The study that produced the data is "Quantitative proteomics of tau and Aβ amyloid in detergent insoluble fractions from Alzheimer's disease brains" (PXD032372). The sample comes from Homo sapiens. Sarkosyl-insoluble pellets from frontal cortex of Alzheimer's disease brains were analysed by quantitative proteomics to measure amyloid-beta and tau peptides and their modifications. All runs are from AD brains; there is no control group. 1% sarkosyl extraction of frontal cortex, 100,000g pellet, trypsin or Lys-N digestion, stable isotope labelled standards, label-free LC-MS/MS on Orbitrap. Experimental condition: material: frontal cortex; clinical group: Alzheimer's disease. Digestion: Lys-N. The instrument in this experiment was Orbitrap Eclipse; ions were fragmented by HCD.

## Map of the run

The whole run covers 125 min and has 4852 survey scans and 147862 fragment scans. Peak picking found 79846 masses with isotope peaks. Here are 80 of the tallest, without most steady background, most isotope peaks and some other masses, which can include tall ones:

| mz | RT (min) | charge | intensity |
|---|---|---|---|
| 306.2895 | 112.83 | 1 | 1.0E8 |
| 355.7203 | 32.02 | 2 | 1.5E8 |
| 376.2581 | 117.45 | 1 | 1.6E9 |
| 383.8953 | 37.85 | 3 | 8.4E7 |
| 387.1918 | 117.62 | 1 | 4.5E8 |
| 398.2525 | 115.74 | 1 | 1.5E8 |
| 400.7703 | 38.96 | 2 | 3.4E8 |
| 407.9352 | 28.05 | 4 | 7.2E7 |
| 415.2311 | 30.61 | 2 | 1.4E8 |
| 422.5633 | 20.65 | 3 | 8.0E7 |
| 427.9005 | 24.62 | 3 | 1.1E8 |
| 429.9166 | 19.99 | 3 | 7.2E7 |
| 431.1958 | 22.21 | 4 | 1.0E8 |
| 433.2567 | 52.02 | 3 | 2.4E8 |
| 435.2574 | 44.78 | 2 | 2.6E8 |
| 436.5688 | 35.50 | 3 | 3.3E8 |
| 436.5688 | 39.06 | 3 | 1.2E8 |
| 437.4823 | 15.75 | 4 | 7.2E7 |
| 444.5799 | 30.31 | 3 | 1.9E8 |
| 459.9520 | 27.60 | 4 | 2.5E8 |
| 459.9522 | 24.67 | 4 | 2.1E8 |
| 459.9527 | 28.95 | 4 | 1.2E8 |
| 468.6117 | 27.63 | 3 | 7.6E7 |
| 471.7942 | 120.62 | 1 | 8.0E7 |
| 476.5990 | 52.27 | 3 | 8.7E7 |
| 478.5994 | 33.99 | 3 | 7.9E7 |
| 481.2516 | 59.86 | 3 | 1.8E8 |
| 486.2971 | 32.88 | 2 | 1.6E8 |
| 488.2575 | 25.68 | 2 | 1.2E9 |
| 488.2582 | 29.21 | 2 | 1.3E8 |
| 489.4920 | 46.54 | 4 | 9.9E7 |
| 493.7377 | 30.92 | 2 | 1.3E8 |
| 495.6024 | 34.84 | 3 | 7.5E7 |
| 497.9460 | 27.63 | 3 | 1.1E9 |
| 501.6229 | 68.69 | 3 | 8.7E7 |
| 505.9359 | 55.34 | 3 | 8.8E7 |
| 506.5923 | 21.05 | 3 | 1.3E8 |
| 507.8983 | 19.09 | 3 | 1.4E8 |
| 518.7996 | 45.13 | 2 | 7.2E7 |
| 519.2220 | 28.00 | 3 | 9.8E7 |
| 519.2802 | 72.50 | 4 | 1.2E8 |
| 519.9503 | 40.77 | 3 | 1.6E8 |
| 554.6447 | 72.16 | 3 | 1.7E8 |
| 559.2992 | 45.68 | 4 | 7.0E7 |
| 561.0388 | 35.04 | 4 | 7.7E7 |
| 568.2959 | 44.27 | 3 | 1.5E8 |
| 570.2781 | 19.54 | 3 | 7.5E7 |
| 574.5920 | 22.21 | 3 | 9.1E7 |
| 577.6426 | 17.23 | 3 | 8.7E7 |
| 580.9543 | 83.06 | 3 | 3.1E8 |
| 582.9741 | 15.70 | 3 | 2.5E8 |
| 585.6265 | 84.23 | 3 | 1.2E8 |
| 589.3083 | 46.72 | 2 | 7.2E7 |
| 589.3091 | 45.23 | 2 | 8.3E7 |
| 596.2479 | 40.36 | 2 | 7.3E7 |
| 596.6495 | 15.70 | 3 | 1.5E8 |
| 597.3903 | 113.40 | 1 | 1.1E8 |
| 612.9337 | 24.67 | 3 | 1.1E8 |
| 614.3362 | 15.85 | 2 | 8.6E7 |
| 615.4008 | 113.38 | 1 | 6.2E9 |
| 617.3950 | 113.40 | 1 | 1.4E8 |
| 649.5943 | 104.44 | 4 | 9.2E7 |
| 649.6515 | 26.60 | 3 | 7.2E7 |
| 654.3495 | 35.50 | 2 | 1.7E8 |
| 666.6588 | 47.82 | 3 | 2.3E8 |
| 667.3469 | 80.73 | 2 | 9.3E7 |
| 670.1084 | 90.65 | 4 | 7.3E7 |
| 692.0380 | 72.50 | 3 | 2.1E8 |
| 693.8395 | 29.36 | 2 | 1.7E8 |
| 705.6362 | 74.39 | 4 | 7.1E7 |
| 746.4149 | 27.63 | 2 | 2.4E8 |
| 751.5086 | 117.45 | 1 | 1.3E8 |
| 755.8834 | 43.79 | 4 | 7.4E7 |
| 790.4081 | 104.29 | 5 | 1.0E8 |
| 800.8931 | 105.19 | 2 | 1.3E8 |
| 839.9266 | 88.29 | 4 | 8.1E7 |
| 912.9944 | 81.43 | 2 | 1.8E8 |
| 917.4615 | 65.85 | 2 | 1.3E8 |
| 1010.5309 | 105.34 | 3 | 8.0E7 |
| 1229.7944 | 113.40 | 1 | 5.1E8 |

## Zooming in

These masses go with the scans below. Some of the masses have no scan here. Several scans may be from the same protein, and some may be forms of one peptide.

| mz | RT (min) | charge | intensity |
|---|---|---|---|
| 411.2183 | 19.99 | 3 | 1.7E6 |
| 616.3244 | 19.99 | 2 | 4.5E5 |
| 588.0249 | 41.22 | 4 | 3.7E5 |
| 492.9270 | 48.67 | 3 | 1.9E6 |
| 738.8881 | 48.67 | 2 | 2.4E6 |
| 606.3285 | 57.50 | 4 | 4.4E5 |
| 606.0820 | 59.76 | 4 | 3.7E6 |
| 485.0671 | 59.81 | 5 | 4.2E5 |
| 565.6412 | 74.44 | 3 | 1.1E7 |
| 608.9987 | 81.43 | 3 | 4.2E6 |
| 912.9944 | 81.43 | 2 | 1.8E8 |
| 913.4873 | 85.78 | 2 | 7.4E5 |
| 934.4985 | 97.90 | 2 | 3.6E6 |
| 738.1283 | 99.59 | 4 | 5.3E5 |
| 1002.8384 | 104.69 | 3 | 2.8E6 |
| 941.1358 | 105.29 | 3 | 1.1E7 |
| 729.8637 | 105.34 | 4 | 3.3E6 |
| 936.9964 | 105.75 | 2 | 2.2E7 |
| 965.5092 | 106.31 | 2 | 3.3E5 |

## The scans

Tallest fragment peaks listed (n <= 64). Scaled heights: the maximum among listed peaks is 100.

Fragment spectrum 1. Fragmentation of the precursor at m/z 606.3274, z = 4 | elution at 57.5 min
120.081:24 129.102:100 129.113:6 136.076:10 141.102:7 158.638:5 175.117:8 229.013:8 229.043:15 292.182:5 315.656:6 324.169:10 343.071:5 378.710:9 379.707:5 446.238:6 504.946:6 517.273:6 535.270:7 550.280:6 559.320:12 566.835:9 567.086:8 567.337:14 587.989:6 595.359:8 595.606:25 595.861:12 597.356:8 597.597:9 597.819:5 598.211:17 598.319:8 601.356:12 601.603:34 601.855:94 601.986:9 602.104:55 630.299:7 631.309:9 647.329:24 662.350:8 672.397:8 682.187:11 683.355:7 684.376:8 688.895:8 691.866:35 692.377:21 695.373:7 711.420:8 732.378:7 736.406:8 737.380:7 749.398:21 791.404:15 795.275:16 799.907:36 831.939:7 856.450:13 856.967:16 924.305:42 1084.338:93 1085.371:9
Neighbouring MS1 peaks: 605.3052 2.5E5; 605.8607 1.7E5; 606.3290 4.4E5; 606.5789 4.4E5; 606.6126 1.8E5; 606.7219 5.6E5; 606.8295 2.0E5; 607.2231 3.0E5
Candidate peptides:
1. KVLNQQLTN[Deamidated]HIRDTLPNFRN	85%
2. another sequence or form	15%
Matched peaks: 799.907 y13++, 691.866 y11++, 120.081 imm. F, 647.329 y5, 791.404 y13-NH3++, 856.450 y14++, 324.169 y5++, 711.420 b6, 630.299 y5-NH3, 831.939 b14++, 683.355 y11-NH3++, 732.378 y18+++, 129.113 imm. R, 315.656 y5-NH3++, 550.280 y4, 292.182 b5++

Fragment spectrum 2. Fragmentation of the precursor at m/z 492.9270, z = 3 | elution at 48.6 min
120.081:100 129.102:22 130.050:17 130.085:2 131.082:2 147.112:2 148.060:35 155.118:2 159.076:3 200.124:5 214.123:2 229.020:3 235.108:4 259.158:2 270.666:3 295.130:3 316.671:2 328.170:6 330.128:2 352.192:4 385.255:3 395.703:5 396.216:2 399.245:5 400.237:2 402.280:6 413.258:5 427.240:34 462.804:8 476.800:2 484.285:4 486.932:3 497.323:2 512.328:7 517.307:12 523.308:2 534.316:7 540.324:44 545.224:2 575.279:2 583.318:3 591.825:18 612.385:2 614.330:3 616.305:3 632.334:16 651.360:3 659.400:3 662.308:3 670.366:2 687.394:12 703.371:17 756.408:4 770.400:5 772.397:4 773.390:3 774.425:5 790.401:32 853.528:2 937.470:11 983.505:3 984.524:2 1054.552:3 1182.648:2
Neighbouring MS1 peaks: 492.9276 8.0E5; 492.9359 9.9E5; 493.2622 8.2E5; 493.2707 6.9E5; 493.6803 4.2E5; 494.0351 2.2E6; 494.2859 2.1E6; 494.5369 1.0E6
Candidate peptides:
1. KANVAKAGLVDDFE	99%
Matched peaks: 120.081 imm. F, 148.060 y1, 591.825 b12++, 130.050 y1-H2O, 534.316 b11++, 484.285 b5, 295.130 y2, 583.318 b12-NH3++, 486.932 prec-H2O+++, 853.528 b9, 612.385 b6, 1182.648 b12, 330.128 int VDD, 476.800 b10++

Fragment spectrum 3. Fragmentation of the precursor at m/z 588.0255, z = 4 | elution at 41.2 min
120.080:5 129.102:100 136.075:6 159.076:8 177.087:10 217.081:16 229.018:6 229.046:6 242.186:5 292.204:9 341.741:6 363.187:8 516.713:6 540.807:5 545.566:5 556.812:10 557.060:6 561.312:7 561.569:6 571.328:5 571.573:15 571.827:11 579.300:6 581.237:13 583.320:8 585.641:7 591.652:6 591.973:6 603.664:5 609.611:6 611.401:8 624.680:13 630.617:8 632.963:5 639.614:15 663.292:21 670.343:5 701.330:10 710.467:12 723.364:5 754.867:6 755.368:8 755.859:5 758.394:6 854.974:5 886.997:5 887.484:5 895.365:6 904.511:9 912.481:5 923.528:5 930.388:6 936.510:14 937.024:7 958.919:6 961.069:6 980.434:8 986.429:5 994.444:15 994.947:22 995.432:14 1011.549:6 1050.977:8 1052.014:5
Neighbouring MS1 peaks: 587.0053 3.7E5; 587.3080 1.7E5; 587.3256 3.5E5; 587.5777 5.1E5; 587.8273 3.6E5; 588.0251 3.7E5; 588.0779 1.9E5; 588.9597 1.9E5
Candidate peptides:
1. KC[Carbamidomethyl]FSEENHEPLRTQC[Carbamidomethyl]ALAAS at M+1	90%
Matched peaks: 994.947 b16++ isotope, 663.292 b16+++, 639.614 b15+++, 994.444 b16++, 581.237 b9++, 177.087 y2, 159.076 y2-H2O, 1050.977 b17++, 958.919 b15++, 895.365 b7, 516.713 b8++, 120.080 imm. F

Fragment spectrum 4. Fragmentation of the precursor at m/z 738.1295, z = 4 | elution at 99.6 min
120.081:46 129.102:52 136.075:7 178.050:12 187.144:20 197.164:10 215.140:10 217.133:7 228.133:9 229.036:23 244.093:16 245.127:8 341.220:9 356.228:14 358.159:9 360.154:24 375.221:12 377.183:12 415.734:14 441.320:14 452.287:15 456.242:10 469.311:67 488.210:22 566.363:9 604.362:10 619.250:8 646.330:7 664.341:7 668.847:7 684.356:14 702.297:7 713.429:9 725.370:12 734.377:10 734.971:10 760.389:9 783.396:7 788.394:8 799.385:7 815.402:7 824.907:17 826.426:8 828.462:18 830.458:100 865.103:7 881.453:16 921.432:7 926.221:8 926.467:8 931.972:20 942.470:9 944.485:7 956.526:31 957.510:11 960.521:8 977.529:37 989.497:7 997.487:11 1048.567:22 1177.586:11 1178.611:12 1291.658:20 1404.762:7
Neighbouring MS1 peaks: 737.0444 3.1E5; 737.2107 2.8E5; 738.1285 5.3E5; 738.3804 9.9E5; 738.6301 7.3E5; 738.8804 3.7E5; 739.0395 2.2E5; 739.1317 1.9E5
Candidate peptides:
1. KNLIPFDQMTIEDLNEAFPETKLDK	99%
Matched peaks: 830.458 y7, 469.311 b4, 129.102 y1-H2O, 120.081 imm. F, 977.529 y8, 956.526 b8, 360.154 int PFD, 1048.567 y9, 187.144 int TI-CO, 931.972 y16++, 1291.658 y11, 828.462 b7, 824.907 y14++, 244.093 int DQ, 881.453 y15++, 452.287 b4-NH3, 441.320 a4, 356.228 b3, 415.734 y7++, 684.356 int PETKLD, 375.221 y3, 997.487 y17++, 456.242 int PETK, 215.140 int TI, 604.362 y5, 566.363 b5, 942.470 b16-H2O++, 358.159 int IED, 713.429 b6, 228.133 int NL, 760.389 y13++, 341.220 int NLI, 245.127 int PF, 619.250 int PFDQM, 960.521 y8-NH3, 646.330 y11++, 217.133 int PF-CO, 1404.762 y12

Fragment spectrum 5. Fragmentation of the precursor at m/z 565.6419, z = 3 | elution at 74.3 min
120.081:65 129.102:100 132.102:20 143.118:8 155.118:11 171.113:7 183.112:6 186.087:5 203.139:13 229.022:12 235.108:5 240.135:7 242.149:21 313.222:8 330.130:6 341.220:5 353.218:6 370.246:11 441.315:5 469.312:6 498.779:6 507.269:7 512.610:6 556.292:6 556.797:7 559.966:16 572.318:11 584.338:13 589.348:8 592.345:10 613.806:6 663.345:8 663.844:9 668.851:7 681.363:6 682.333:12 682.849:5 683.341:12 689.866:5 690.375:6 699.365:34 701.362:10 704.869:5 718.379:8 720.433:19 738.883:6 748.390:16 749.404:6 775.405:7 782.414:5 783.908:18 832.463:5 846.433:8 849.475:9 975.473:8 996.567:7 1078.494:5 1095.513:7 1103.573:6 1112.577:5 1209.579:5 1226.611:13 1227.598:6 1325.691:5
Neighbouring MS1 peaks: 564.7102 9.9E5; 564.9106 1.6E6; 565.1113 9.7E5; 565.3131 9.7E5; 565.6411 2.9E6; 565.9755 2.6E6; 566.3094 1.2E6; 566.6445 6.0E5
Candidate peptides:
1. KAGLVDDFEKKFNAL	99%
Matched peaks: 120.081 b3-H2O++, 699.365 b7, 242.149 int AGL, 132.102 y1, 720.433 y6, 783.908 y14++, 748.390 y13++, 559.966 prec-NH3+++, 584.338 b6, 1226.611 y10, 203.139 y2, 682.333 b7-NH3, 370.246 b4, 592.345 y5, 849.475 y7, 663.844 y11++ isotope, 846.433 b8, 663.345 y11++, 975.473 b9, 143.118 int GL-CO, 556.797 y9++ isotope, 775.405 y14-NH3++, 171.113 int GL, 996.567 y8, 240.135 b3-NH3, 330.130 int VDD, 556.292 y9++, 469.312 b5, 1103.573 b10, 498.779 y8++, 613.806 y10++, 681.363 b7-H2O, 183.112 b2-NH3, 353.218 b4-NH3, 689.866 b12++, 441.315 a5, 341.220 int AGLV, 832.463 y7-NH3, 186.087 int NA, 1209.579 y10-NH3, 782.414 b14++, 1325.691 y11

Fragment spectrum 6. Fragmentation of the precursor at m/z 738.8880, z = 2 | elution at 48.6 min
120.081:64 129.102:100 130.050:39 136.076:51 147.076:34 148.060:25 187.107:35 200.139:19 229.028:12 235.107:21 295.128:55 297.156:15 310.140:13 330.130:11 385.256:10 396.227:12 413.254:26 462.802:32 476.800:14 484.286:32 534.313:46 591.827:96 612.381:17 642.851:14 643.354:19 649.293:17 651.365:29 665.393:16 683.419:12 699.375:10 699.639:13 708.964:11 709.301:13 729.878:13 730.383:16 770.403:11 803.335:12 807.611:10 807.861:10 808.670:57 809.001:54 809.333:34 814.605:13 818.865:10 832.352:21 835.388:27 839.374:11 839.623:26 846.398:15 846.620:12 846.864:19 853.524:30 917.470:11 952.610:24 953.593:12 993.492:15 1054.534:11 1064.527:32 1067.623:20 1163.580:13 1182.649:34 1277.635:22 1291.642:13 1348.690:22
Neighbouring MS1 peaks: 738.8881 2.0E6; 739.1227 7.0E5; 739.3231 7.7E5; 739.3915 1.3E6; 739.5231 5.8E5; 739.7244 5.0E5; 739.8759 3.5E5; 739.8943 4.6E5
Same neutral mass as scan 2, at another charge and at about the same time. The peaks in common include scan 2's b6, b9, b10++, b11++, b12, b12++, y1 and y2.
Candidate peptides:
1. KANVAKAGLVDDFE	99%
Matched peaks: 591.827 b12++, 120.081 imm. F, 295.128 y2, 534.313 b11++, 130.050 y1-H2O, 1182.649 b12, 1064.527 y10, 484.286 b5, 853.524 b9, 413.254 b4, 148.060 y1, 1277.635 y12, 1067.623 b11, 200.139 b2, 612.381 b6, 730.383 prec-H2O++ isotope, 297.156 b3-NH3, 993.492 y9, 476.800 b10++, 1163.580 y11, 729.878 prec-H2O++, 683.419 b7, 396.227 b4-NH3, 330.130 int VDD, 385.256 a4

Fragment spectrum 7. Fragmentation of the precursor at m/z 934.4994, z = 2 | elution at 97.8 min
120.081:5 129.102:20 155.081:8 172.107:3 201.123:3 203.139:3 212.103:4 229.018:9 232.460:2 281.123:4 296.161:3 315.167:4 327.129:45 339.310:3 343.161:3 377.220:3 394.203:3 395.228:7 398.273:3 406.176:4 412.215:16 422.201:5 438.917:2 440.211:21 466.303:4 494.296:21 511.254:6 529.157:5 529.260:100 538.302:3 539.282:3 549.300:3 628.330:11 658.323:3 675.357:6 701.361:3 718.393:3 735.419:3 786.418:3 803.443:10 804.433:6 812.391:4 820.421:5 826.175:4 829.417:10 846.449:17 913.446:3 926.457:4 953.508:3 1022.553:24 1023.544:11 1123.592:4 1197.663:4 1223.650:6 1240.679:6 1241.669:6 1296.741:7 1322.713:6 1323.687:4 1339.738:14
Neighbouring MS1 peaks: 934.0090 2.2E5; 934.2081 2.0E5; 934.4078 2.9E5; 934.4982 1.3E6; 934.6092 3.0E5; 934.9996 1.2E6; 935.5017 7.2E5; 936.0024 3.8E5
Candidate peptides:
1. [Carbamyl]-KVGINYQPPTVVPGGDLA	25%
2. K[Carbamyl]VGINYQPPTVVPGGDLA	5%
3. another sequence or form	70%
The doubt is over which residue is modified.
Matched peaks for the leading candidate: 529.260 y6, 327.129 int PGGD, 1022.553 y11, 440.211 int PGGDL, 494.296 int PPTVV, 846.449 b7, 1339.738 b12, 628.330 y7, 829.417 b7-NH3, 155.081 int PG, 395.228 int PPTV, 1322.713 b12-NH3, 511.254 y6-H2O, 1223.650 b11-NH3, 1240.679 b11, 212.103 int PGG, 1123.592 b10-H2O, 406.176 int NYQ, 701.361 b6-NH3, 343.161 int GGDL, 718.393 b6, 172.107 b1, 201.123 int TV, 203.139 y2, 296.161 int PPT, 538.302 b5-NH3

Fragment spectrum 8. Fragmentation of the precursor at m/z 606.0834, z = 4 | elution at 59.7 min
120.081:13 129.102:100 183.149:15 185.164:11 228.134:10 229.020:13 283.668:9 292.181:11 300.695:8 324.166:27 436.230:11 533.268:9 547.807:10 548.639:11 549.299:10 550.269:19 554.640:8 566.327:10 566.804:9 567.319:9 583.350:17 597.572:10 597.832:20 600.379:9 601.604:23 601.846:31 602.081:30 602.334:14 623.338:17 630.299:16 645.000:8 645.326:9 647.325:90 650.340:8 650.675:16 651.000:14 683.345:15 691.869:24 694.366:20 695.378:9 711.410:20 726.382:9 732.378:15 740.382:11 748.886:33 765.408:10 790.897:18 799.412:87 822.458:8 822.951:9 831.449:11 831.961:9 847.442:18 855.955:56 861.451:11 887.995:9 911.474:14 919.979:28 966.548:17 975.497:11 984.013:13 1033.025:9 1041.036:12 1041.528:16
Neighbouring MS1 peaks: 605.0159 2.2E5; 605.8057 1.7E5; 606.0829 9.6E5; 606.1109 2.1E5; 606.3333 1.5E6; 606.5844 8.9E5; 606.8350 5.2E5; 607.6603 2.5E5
Relative to scan 1, the neutral mass is about 0.98 Da lighter. Recurring here: scan 1's b5++, b6, y4, y5, y5++ and y11++. Moved by the same mass, divided by the ion's charge: that scan's b14++ to 831.449, y13++ to 799.412, y14++ to 855.955.
Candidate peptides:
1. KVLNQQLTNHIRDTLPNFRN	99%
Matched peaks: 647.325 y5, 799.412 y13++, 855.955 y14++, 748.886 y12++, 919.979 y15++, 324.166 y5++, 691.869 y11++, 694.366 y17+++, 711.410 b6, 550.269 y4, 790.897 y13-NH3++, 847.442 y14-NH3++, 583.350 b5, 623.338 y10++, 630.299 y5-NH3, 683.345 y11-NH3++, 911.474 y15-NH3++, 984.013 y16++, 120.081 imm. F, 1041.036 y17++, 975.497 y16-NH3++, 740.382 y12-NH3++, 292.181 b5++, 436.230 y3, 831.449 b14++, 861.451 y7, 228.134 int LN, 566.327 b5-NH3, 822.951 b14-NH3++, 887.995 b15++, 283.668 b5-NH3++, 533.268 y13+++, 566.804 y9++, 554.640 b14+++, 822.458 b14-H2O++

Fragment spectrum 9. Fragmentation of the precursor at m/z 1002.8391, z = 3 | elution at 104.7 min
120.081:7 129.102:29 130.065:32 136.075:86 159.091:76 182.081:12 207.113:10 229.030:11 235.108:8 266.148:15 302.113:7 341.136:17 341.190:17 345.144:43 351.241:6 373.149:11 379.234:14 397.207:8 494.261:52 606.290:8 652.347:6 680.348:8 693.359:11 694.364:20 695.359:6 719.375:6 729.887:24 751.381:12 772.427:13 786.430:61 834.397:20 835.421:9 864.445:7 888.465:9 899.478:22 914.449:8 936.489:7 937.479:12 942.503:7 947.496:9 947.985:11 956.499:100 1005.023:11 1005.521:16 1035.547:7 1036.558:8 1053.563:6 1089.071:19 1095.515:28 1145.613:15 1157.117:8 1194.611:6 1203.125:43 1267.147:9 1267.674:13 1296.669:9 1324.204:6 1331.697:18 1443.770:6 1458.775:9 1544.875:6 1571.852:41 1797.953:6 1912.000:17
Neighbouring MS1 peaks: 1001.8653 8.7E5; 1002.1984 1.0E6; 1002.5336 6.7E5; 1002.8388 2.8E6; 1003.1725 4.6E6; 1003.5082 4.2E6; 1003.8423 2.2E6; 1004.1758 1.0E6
Candidate peptides:
1. KSWNETLTSRLAALPENPPAIDWAYY	90%
Matched peaks: 956.499 b17++, 136.075 imm. Y, 159.091 imm. W, 786.430 b14++, 494.261 int PPAID, 345.144 y2, 1203.125 b22++, 1571.852 b14, 1095.515 y9, 729.887 b13++, 899.478 b16++, 694.364 b12++, 1089.071 b20++, 1912.000 b17, 1005.521 b18++ isotope, 266.148 int PPA, 1145.613 b21++, 379.234 int PPAI, 182.081 y1, 373.149 int DWA, 1005.023 b18++, 947.985 b17-NH3++, 207.113 int AY-CO, 1458.775 b13, 947.496 b17-H2O++, 235.108 int AY, 397.207 int PAID, 606.290 int PENPPA, 302.113 int DW, 1797.953 b16, 1194.611 b22-NH3++

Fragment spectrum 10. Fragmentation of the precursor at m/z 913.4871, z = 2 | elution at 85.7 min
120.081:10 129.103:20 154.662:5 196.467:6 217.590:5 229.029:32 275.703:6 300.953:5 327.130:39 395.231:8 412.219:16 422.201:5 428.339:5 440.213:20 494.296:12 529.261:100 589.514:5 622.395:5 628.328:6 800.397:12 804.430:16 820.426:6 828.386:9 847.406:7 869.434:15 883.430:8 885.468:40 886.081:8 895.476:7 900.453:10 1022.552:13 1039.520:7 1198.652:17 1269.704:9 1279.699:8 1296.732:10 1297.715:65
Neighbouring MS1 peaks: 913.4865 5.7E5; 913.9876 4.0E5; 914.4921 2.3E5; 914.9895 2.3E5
Candidate peptides:
1. KVGIN[Deamidated]YQPPTVVPGGDLA	40%
2. KVGINYQ[Deamidated]PPTVVPGGDLA	15%
3. another sequence or form	45%
The doubt is over which residue is modified.
Matched peaks for the leading candidate: 529.261 y6, 1297.715 b12, 327.130 int PGGD, 440.213 int PGGDL, 1198.652 b11, 804.430 b7, 1022.552 y11, 494.296 int PPTVV, 395.231 int PPTV, 1279.699 b12-H2O, 628.328 y7

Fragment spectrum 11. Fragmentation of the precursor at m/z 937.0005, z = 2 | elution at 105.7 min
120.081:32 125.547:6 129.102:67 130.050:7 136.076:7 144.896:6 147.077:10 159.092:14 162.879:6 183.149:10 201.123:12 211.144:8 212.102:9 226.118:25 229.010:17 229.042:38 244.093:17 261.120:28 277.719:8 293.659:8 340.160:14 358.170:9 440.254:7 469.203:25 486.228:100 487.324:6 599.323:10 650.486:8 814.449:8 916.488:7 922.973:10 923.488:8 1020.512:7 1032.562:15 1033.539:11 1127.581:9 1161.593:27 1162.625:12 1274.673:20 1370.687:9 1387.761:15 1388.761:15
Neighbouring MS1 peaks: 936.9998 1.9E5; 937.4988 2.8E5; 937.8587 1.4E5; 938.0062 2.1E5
Candidate peptides:
1. KTIDWVAFAEIIPQNQ	90%
Matched peaks: 486.228 y4, 120.081 imm. F, 261.120 y2, 1161.593 b10, 226.118 int PQ, 469.203 y4-NH3, 1274.673 b11, 244.093 y2-NH3, 1388.761 b12 isotope, 1032.562 b9, 1387.761 b12, 159.092 imm. W, 340.160 int PQN, 147.077 y1, 599.323 y5, 183.149 int IP-CO, 211.144 int IP, 814.449 b7, 130.050 y1-NH3, 440.254 b4-H2O

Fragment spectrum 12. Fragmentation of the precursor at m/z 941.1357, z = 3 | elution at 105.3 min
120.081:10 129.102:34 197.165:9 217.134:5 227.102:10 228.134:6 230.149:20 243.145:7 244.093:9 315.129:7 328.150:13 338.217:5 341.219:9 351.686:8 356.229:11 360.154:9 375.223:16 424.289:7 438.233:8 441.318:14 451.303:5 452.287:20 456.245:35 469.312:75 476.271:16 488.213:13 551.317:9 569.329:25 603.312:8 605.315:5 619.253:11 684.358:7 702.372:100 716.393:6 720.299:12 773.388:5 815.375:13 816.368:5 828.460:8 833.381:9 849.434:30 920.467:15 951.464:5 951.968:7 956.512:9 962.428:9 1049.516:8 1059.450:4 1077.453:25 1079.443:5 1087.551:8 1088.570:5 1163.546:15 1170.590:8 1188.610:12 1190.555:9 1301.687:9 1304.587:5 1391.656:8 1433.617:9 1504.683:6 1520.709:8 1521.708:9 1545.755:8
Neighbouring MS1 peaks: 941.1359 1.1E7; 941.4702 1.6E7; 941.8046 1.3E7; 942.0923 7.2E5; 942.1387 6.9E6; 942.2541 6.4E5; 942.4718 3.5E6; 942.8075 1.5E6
Against scan 4, the neutral mass is about 128.10 Da lighter. The peaks in common include scan 4's b3, b4, b7 and b8. Shifted by that mass, divided by the ion's charge: that scan's y5 to 476.271 (y4 here), y7++ to 351.686 (y6++ here), y8 to 849.434 (y7 here), y9 to 920.467 (y8 here), y11 to 1163.546 (y10 here).
Candidate peptides:
1. KNLIPFDQMTIEDLNEAFPETKLD	99%
Matched peaks: 702.372 y6, 469.312 b4, 456.245 int PETK, 849.434 y7, 569.329 int PETKL, 230.149 int TK, 452.287 b4-NH3, 476.271 y4, 375.223 y3, 1163.546 y10, 920.467 y8, 441.318 a4, 488.213 int PFDQ, 328.150 int PET, 720.299 int PFDQMT, 1188.610 b10, 619.253 int PFDQM, 356.229 b3, 227.102 int PE, 120.081 imm. F, 956.512 b8, 360.154 int PFD, 244.093 int DQ, 341.219 int NLI, 1301.687 b11, 1521.708 y13 isotope, 828.460 b7, 1049.516 y9, 351.686 y6++, 1545.755 b13, 1391.656 y12, 1170.590 b10-H2O, 1087.551 b9, 1520.709 y13, 684.358 y6-H2O, 315.129 int NEA, 951.968 b16++ isotope, 243.145 b2, 228.134 int NL, 951.464 b16++, 773.388 b13++, 451.303 b4-H2O, 605.315 y5, 338.217 b3-H2O

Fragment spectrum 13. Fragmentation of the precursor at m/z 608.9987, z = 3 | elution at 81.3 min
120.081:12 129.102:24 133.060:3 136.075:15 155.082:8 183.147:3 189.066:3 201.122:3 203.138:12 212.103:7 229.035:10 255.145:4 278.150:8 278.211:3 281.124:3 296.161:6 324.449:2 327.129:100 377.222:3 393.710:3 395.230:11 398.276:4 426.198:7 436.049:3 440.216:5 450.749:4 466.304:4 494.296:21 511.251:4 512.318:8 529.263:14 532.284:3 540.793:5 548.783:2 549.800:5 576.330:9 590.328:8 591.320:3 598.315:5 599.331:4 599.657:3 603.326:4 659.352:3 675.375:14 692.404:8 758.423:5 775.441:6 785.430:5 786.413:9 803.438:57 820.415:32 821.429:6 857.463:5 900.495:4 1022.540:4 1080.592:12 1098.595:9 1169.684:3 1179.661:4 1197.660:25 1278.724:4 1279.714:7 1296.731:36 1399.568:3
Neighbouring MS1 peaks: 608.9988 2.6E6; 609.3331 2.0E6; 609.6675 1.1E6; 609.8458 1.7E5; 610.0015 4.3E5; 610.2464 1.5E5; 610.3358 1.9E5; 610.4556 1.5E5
Candidate peptides:
1. KVGINYQPPTVVPGGDLA	99%
Matched peaks: 327.129 int PGGD, 803.438 b7, 1296.731 b12, 1197.660 b11, 494.296 int PPTVV, 136.075 imm. Y, 675.375 b6, 529.263 y6, 1080.592 b10-H2O, 203.138 y2, 395.230 int PPTV, 786.413 b7-NH3, 1098.595 b10, 278.150 int PPT-H2O, 512.318 b5, 155.082 int PG, 590.328 b11-H2O++, 212.103 int PGG, 1279.714 b12-NH3, 296.161 int PPT, 775.441 a7, 549.800 b10++, 440.216 int PGGDL, 540.793 b10-H2O++, 785.430 b7-H2O, 900.495 b8, 398.276 b4, 450.749 b8++, 1179.661 b11-H2O, 511.251 y6-H2O, 603.326 prec-NH3+++, 1278.724 b12-H2O, 1022.540 y11, 599.331 b11++, 201.122 int TV, 393.710 b7-NH3++

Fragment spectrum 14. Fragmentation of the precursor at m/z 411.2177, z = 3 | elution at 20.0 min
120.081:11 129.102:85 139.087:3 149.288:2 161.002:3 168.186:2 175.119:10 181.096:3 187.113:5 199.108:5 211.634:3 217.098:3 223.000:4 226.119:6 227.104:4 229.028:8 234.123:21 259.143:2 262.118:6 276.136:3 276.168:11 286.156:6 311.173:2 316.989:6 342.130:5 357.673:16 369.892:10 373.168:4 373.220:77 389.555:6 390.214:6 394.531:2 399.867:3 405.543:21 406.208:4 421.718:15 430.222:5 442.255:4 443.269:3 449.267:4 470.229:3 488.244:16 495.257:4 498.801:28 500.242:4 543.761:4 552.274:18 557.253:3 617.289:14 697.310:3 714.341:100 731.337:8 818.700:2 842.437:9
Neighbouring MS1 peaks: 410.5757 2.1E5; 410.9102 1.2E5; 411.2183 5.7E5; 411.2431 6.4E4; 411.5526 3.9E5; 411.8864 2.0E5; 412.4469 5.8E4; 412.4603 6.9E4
Candidate peptides:
1. KNFKPEDPTR	99%
Matched peaks: 714.341 y6, 373.220 y3, 234.123 int NF-CO, 405.543 prec-NH3+++, 552.274 y9++, 357.673 y6++, 488.244 y4, 421.718 y7++, 617.289 y5, 276.168 y2, 120.081 imm. F, 175.119 y1, 842.437 y7, 390.214 b3, 262.118 int NF, 226.119 b2-NH3, 342.130 int PED, 430.222 b7++, 199.108 int PT, 187.113 y3++, 495.257 y8++, 227.104 int PE, 543.761 y9-NH3++, 697.310 y6-NH3, 470.229 y4-H2O, 181.096 int PT-H2O, 259.143 y2-NH3

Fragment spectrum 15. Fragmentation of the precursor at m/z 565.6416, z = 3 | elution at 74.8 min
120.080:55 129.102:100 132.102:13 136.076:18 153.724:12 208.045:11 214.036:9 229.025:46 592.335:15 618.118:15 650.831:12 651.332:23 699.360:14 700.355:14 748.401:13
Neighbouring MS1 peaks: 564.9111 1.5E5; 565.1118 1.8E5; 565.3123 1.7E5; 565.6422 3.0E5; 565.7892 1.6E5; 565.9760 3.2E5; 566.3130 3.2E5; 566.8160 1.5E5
The same precursor as scan 5 and at about the same time. Shared peaks include that scan's b7, y1, y5 and y13++.
Candidate peptides:
1. KAGLVDDFEKKFNAL	90%
Matched peaks: 120.080 b3-H2O++, 592.335 y5, 699.360 b7, 132.102 y1, 748.401 y13++

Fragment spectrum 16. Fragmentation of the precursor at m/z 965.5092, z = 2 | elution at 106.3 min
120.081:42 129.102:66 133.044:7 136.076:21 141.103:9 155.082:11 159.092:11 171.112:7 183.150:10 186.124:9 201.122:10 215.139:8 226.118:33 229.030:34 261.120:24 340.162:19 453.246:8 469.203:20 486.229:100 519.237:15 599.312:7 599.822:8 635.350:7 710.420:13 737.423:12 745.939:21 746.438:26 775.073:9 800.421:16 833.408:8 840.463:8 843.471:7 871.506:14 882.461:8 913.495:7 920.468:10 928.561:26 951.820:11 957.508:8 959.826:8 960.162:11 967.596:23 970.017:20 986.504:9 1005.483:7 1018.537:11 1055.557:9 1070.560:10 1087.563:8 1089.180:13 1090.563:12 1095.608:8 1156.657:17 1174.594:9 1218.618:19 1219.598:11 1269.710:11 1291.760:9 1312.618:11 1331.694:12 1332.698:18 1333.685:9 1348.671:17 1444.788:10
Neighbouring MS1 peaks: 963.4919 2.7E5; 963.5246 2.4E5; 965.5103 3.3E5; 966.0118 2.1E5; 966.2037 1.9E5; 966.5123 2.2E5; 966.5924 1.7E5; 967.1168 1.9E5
Candidate peptides:
1. KTID[Carbamidomethyl]WVAFAEIIPQNQ	20%
2. K[Carbamidomethyl]TIDWVAFAEIIPQNQ	10%
3. [Carbamidomethyl]-KTIDWVAFAEIIPQNQ	10%
4. another sequence or form	60%
The doubt is over which residue is modified.
Matched peaks for the leading candidate: 486.229 y4, 120.081 imm. F, 261.120 y2, 469.203 y4-NH3, 340.162 int PQN, 1218.618 b10, 1332.698 b11 isotope, 800.421 b6, 1331.694 b11, 1018.537 b8, 159.092 imm. W, 1444.788 b12, 453.246 int IPQN, 599.312 y5

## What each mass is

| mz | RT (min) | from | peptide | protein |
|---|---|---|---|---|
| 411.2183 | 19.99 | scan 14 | KNFKPEDPTR | DNM3 |
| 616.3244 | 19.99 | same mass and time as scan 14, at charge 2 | KNFKPEDPTR | DNM3 |
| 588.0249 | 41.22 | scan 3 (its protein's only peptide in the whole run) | KC[Carbamidomethyl]FSEENHEPLRTQC[Carbamidomethyl]ALAAS at M+1 | VPS35 (rests on one peptide) |
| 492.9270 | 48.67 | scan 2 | KANVAKAGLVDDFE | ATP5PD |
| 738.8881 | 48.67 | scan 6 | KANVAKAGLVDDFE | ATP5PD |
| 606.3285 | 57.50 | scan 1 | KVLNQQLTN[Deamidated]HIRDTLPNFRN | DNM3 |
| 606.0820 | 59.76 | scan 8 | KVLNQQLTNHIRDTLPNFRN | DNM3 |
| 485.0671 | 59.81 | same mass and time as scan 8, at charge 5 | KVLNQQLTNHIRDTLPNFRN | DNM3 |
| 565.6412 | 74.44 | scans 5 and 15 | KAGLVDDFEKKFNAL | ATP5PD |
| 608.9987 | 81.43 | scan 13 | KVGINYQPPTVVPGGDLA | TUBA1B (or a close relative) |
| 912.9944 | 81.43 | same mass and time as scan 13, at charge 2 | KVGINYQPPTVVPGGDLA | TUBA1B (or a close relative) |
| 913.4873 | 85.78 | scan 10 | KVGIN[Deamidated]YQPPTVVPGGDLA (only a guess) | TUBA1B (or a close relative), if the peptide is right |
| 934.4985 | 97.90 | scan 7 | [Carbamyl]-KVGINYQPPTVVPGGDLA (only a guess) | TUBA1B (or a close relative), if the peptide is right |
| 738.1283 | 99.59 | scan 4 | KNLIPFDQMTIEDLNEAFPETKLDK | ATP5PD |
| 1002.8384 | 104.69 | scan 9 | KSWNETLTSRLAALPENPPAIDWAYY | ATP5PD |
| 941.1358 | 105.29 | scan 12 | KNLIPFDQMTIEDLNEAFPETKLD | ATP5PD |
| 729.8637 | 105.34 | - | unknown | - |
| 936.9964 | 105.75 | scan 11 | KTIDWVAFAEIIPQNQ | ATP5PD |
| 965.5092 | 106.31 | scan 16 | KTID[Carbamidomethyl]WVAFAEIIPQNQ (only a guess) | ATP5PD, if the peptide is right |

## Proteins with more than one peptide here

- Scans 1, 8 and 14: 2 peptides of Dynamin-3 (DNM3, Q9UQ16). These scans cover residues 279-298 and 315-324 of its 869 residues.
- Scans 2, 4, 5, 6, 9, 11, 12 and 15: 6 peptides of ATP synthase peripheral stalk subunit d, mitochondrial (ATP5PD, O75947). These scans cover residues 9-24, 32-77 and 123-147 of its 161 residues. Scan 16 may belong here too.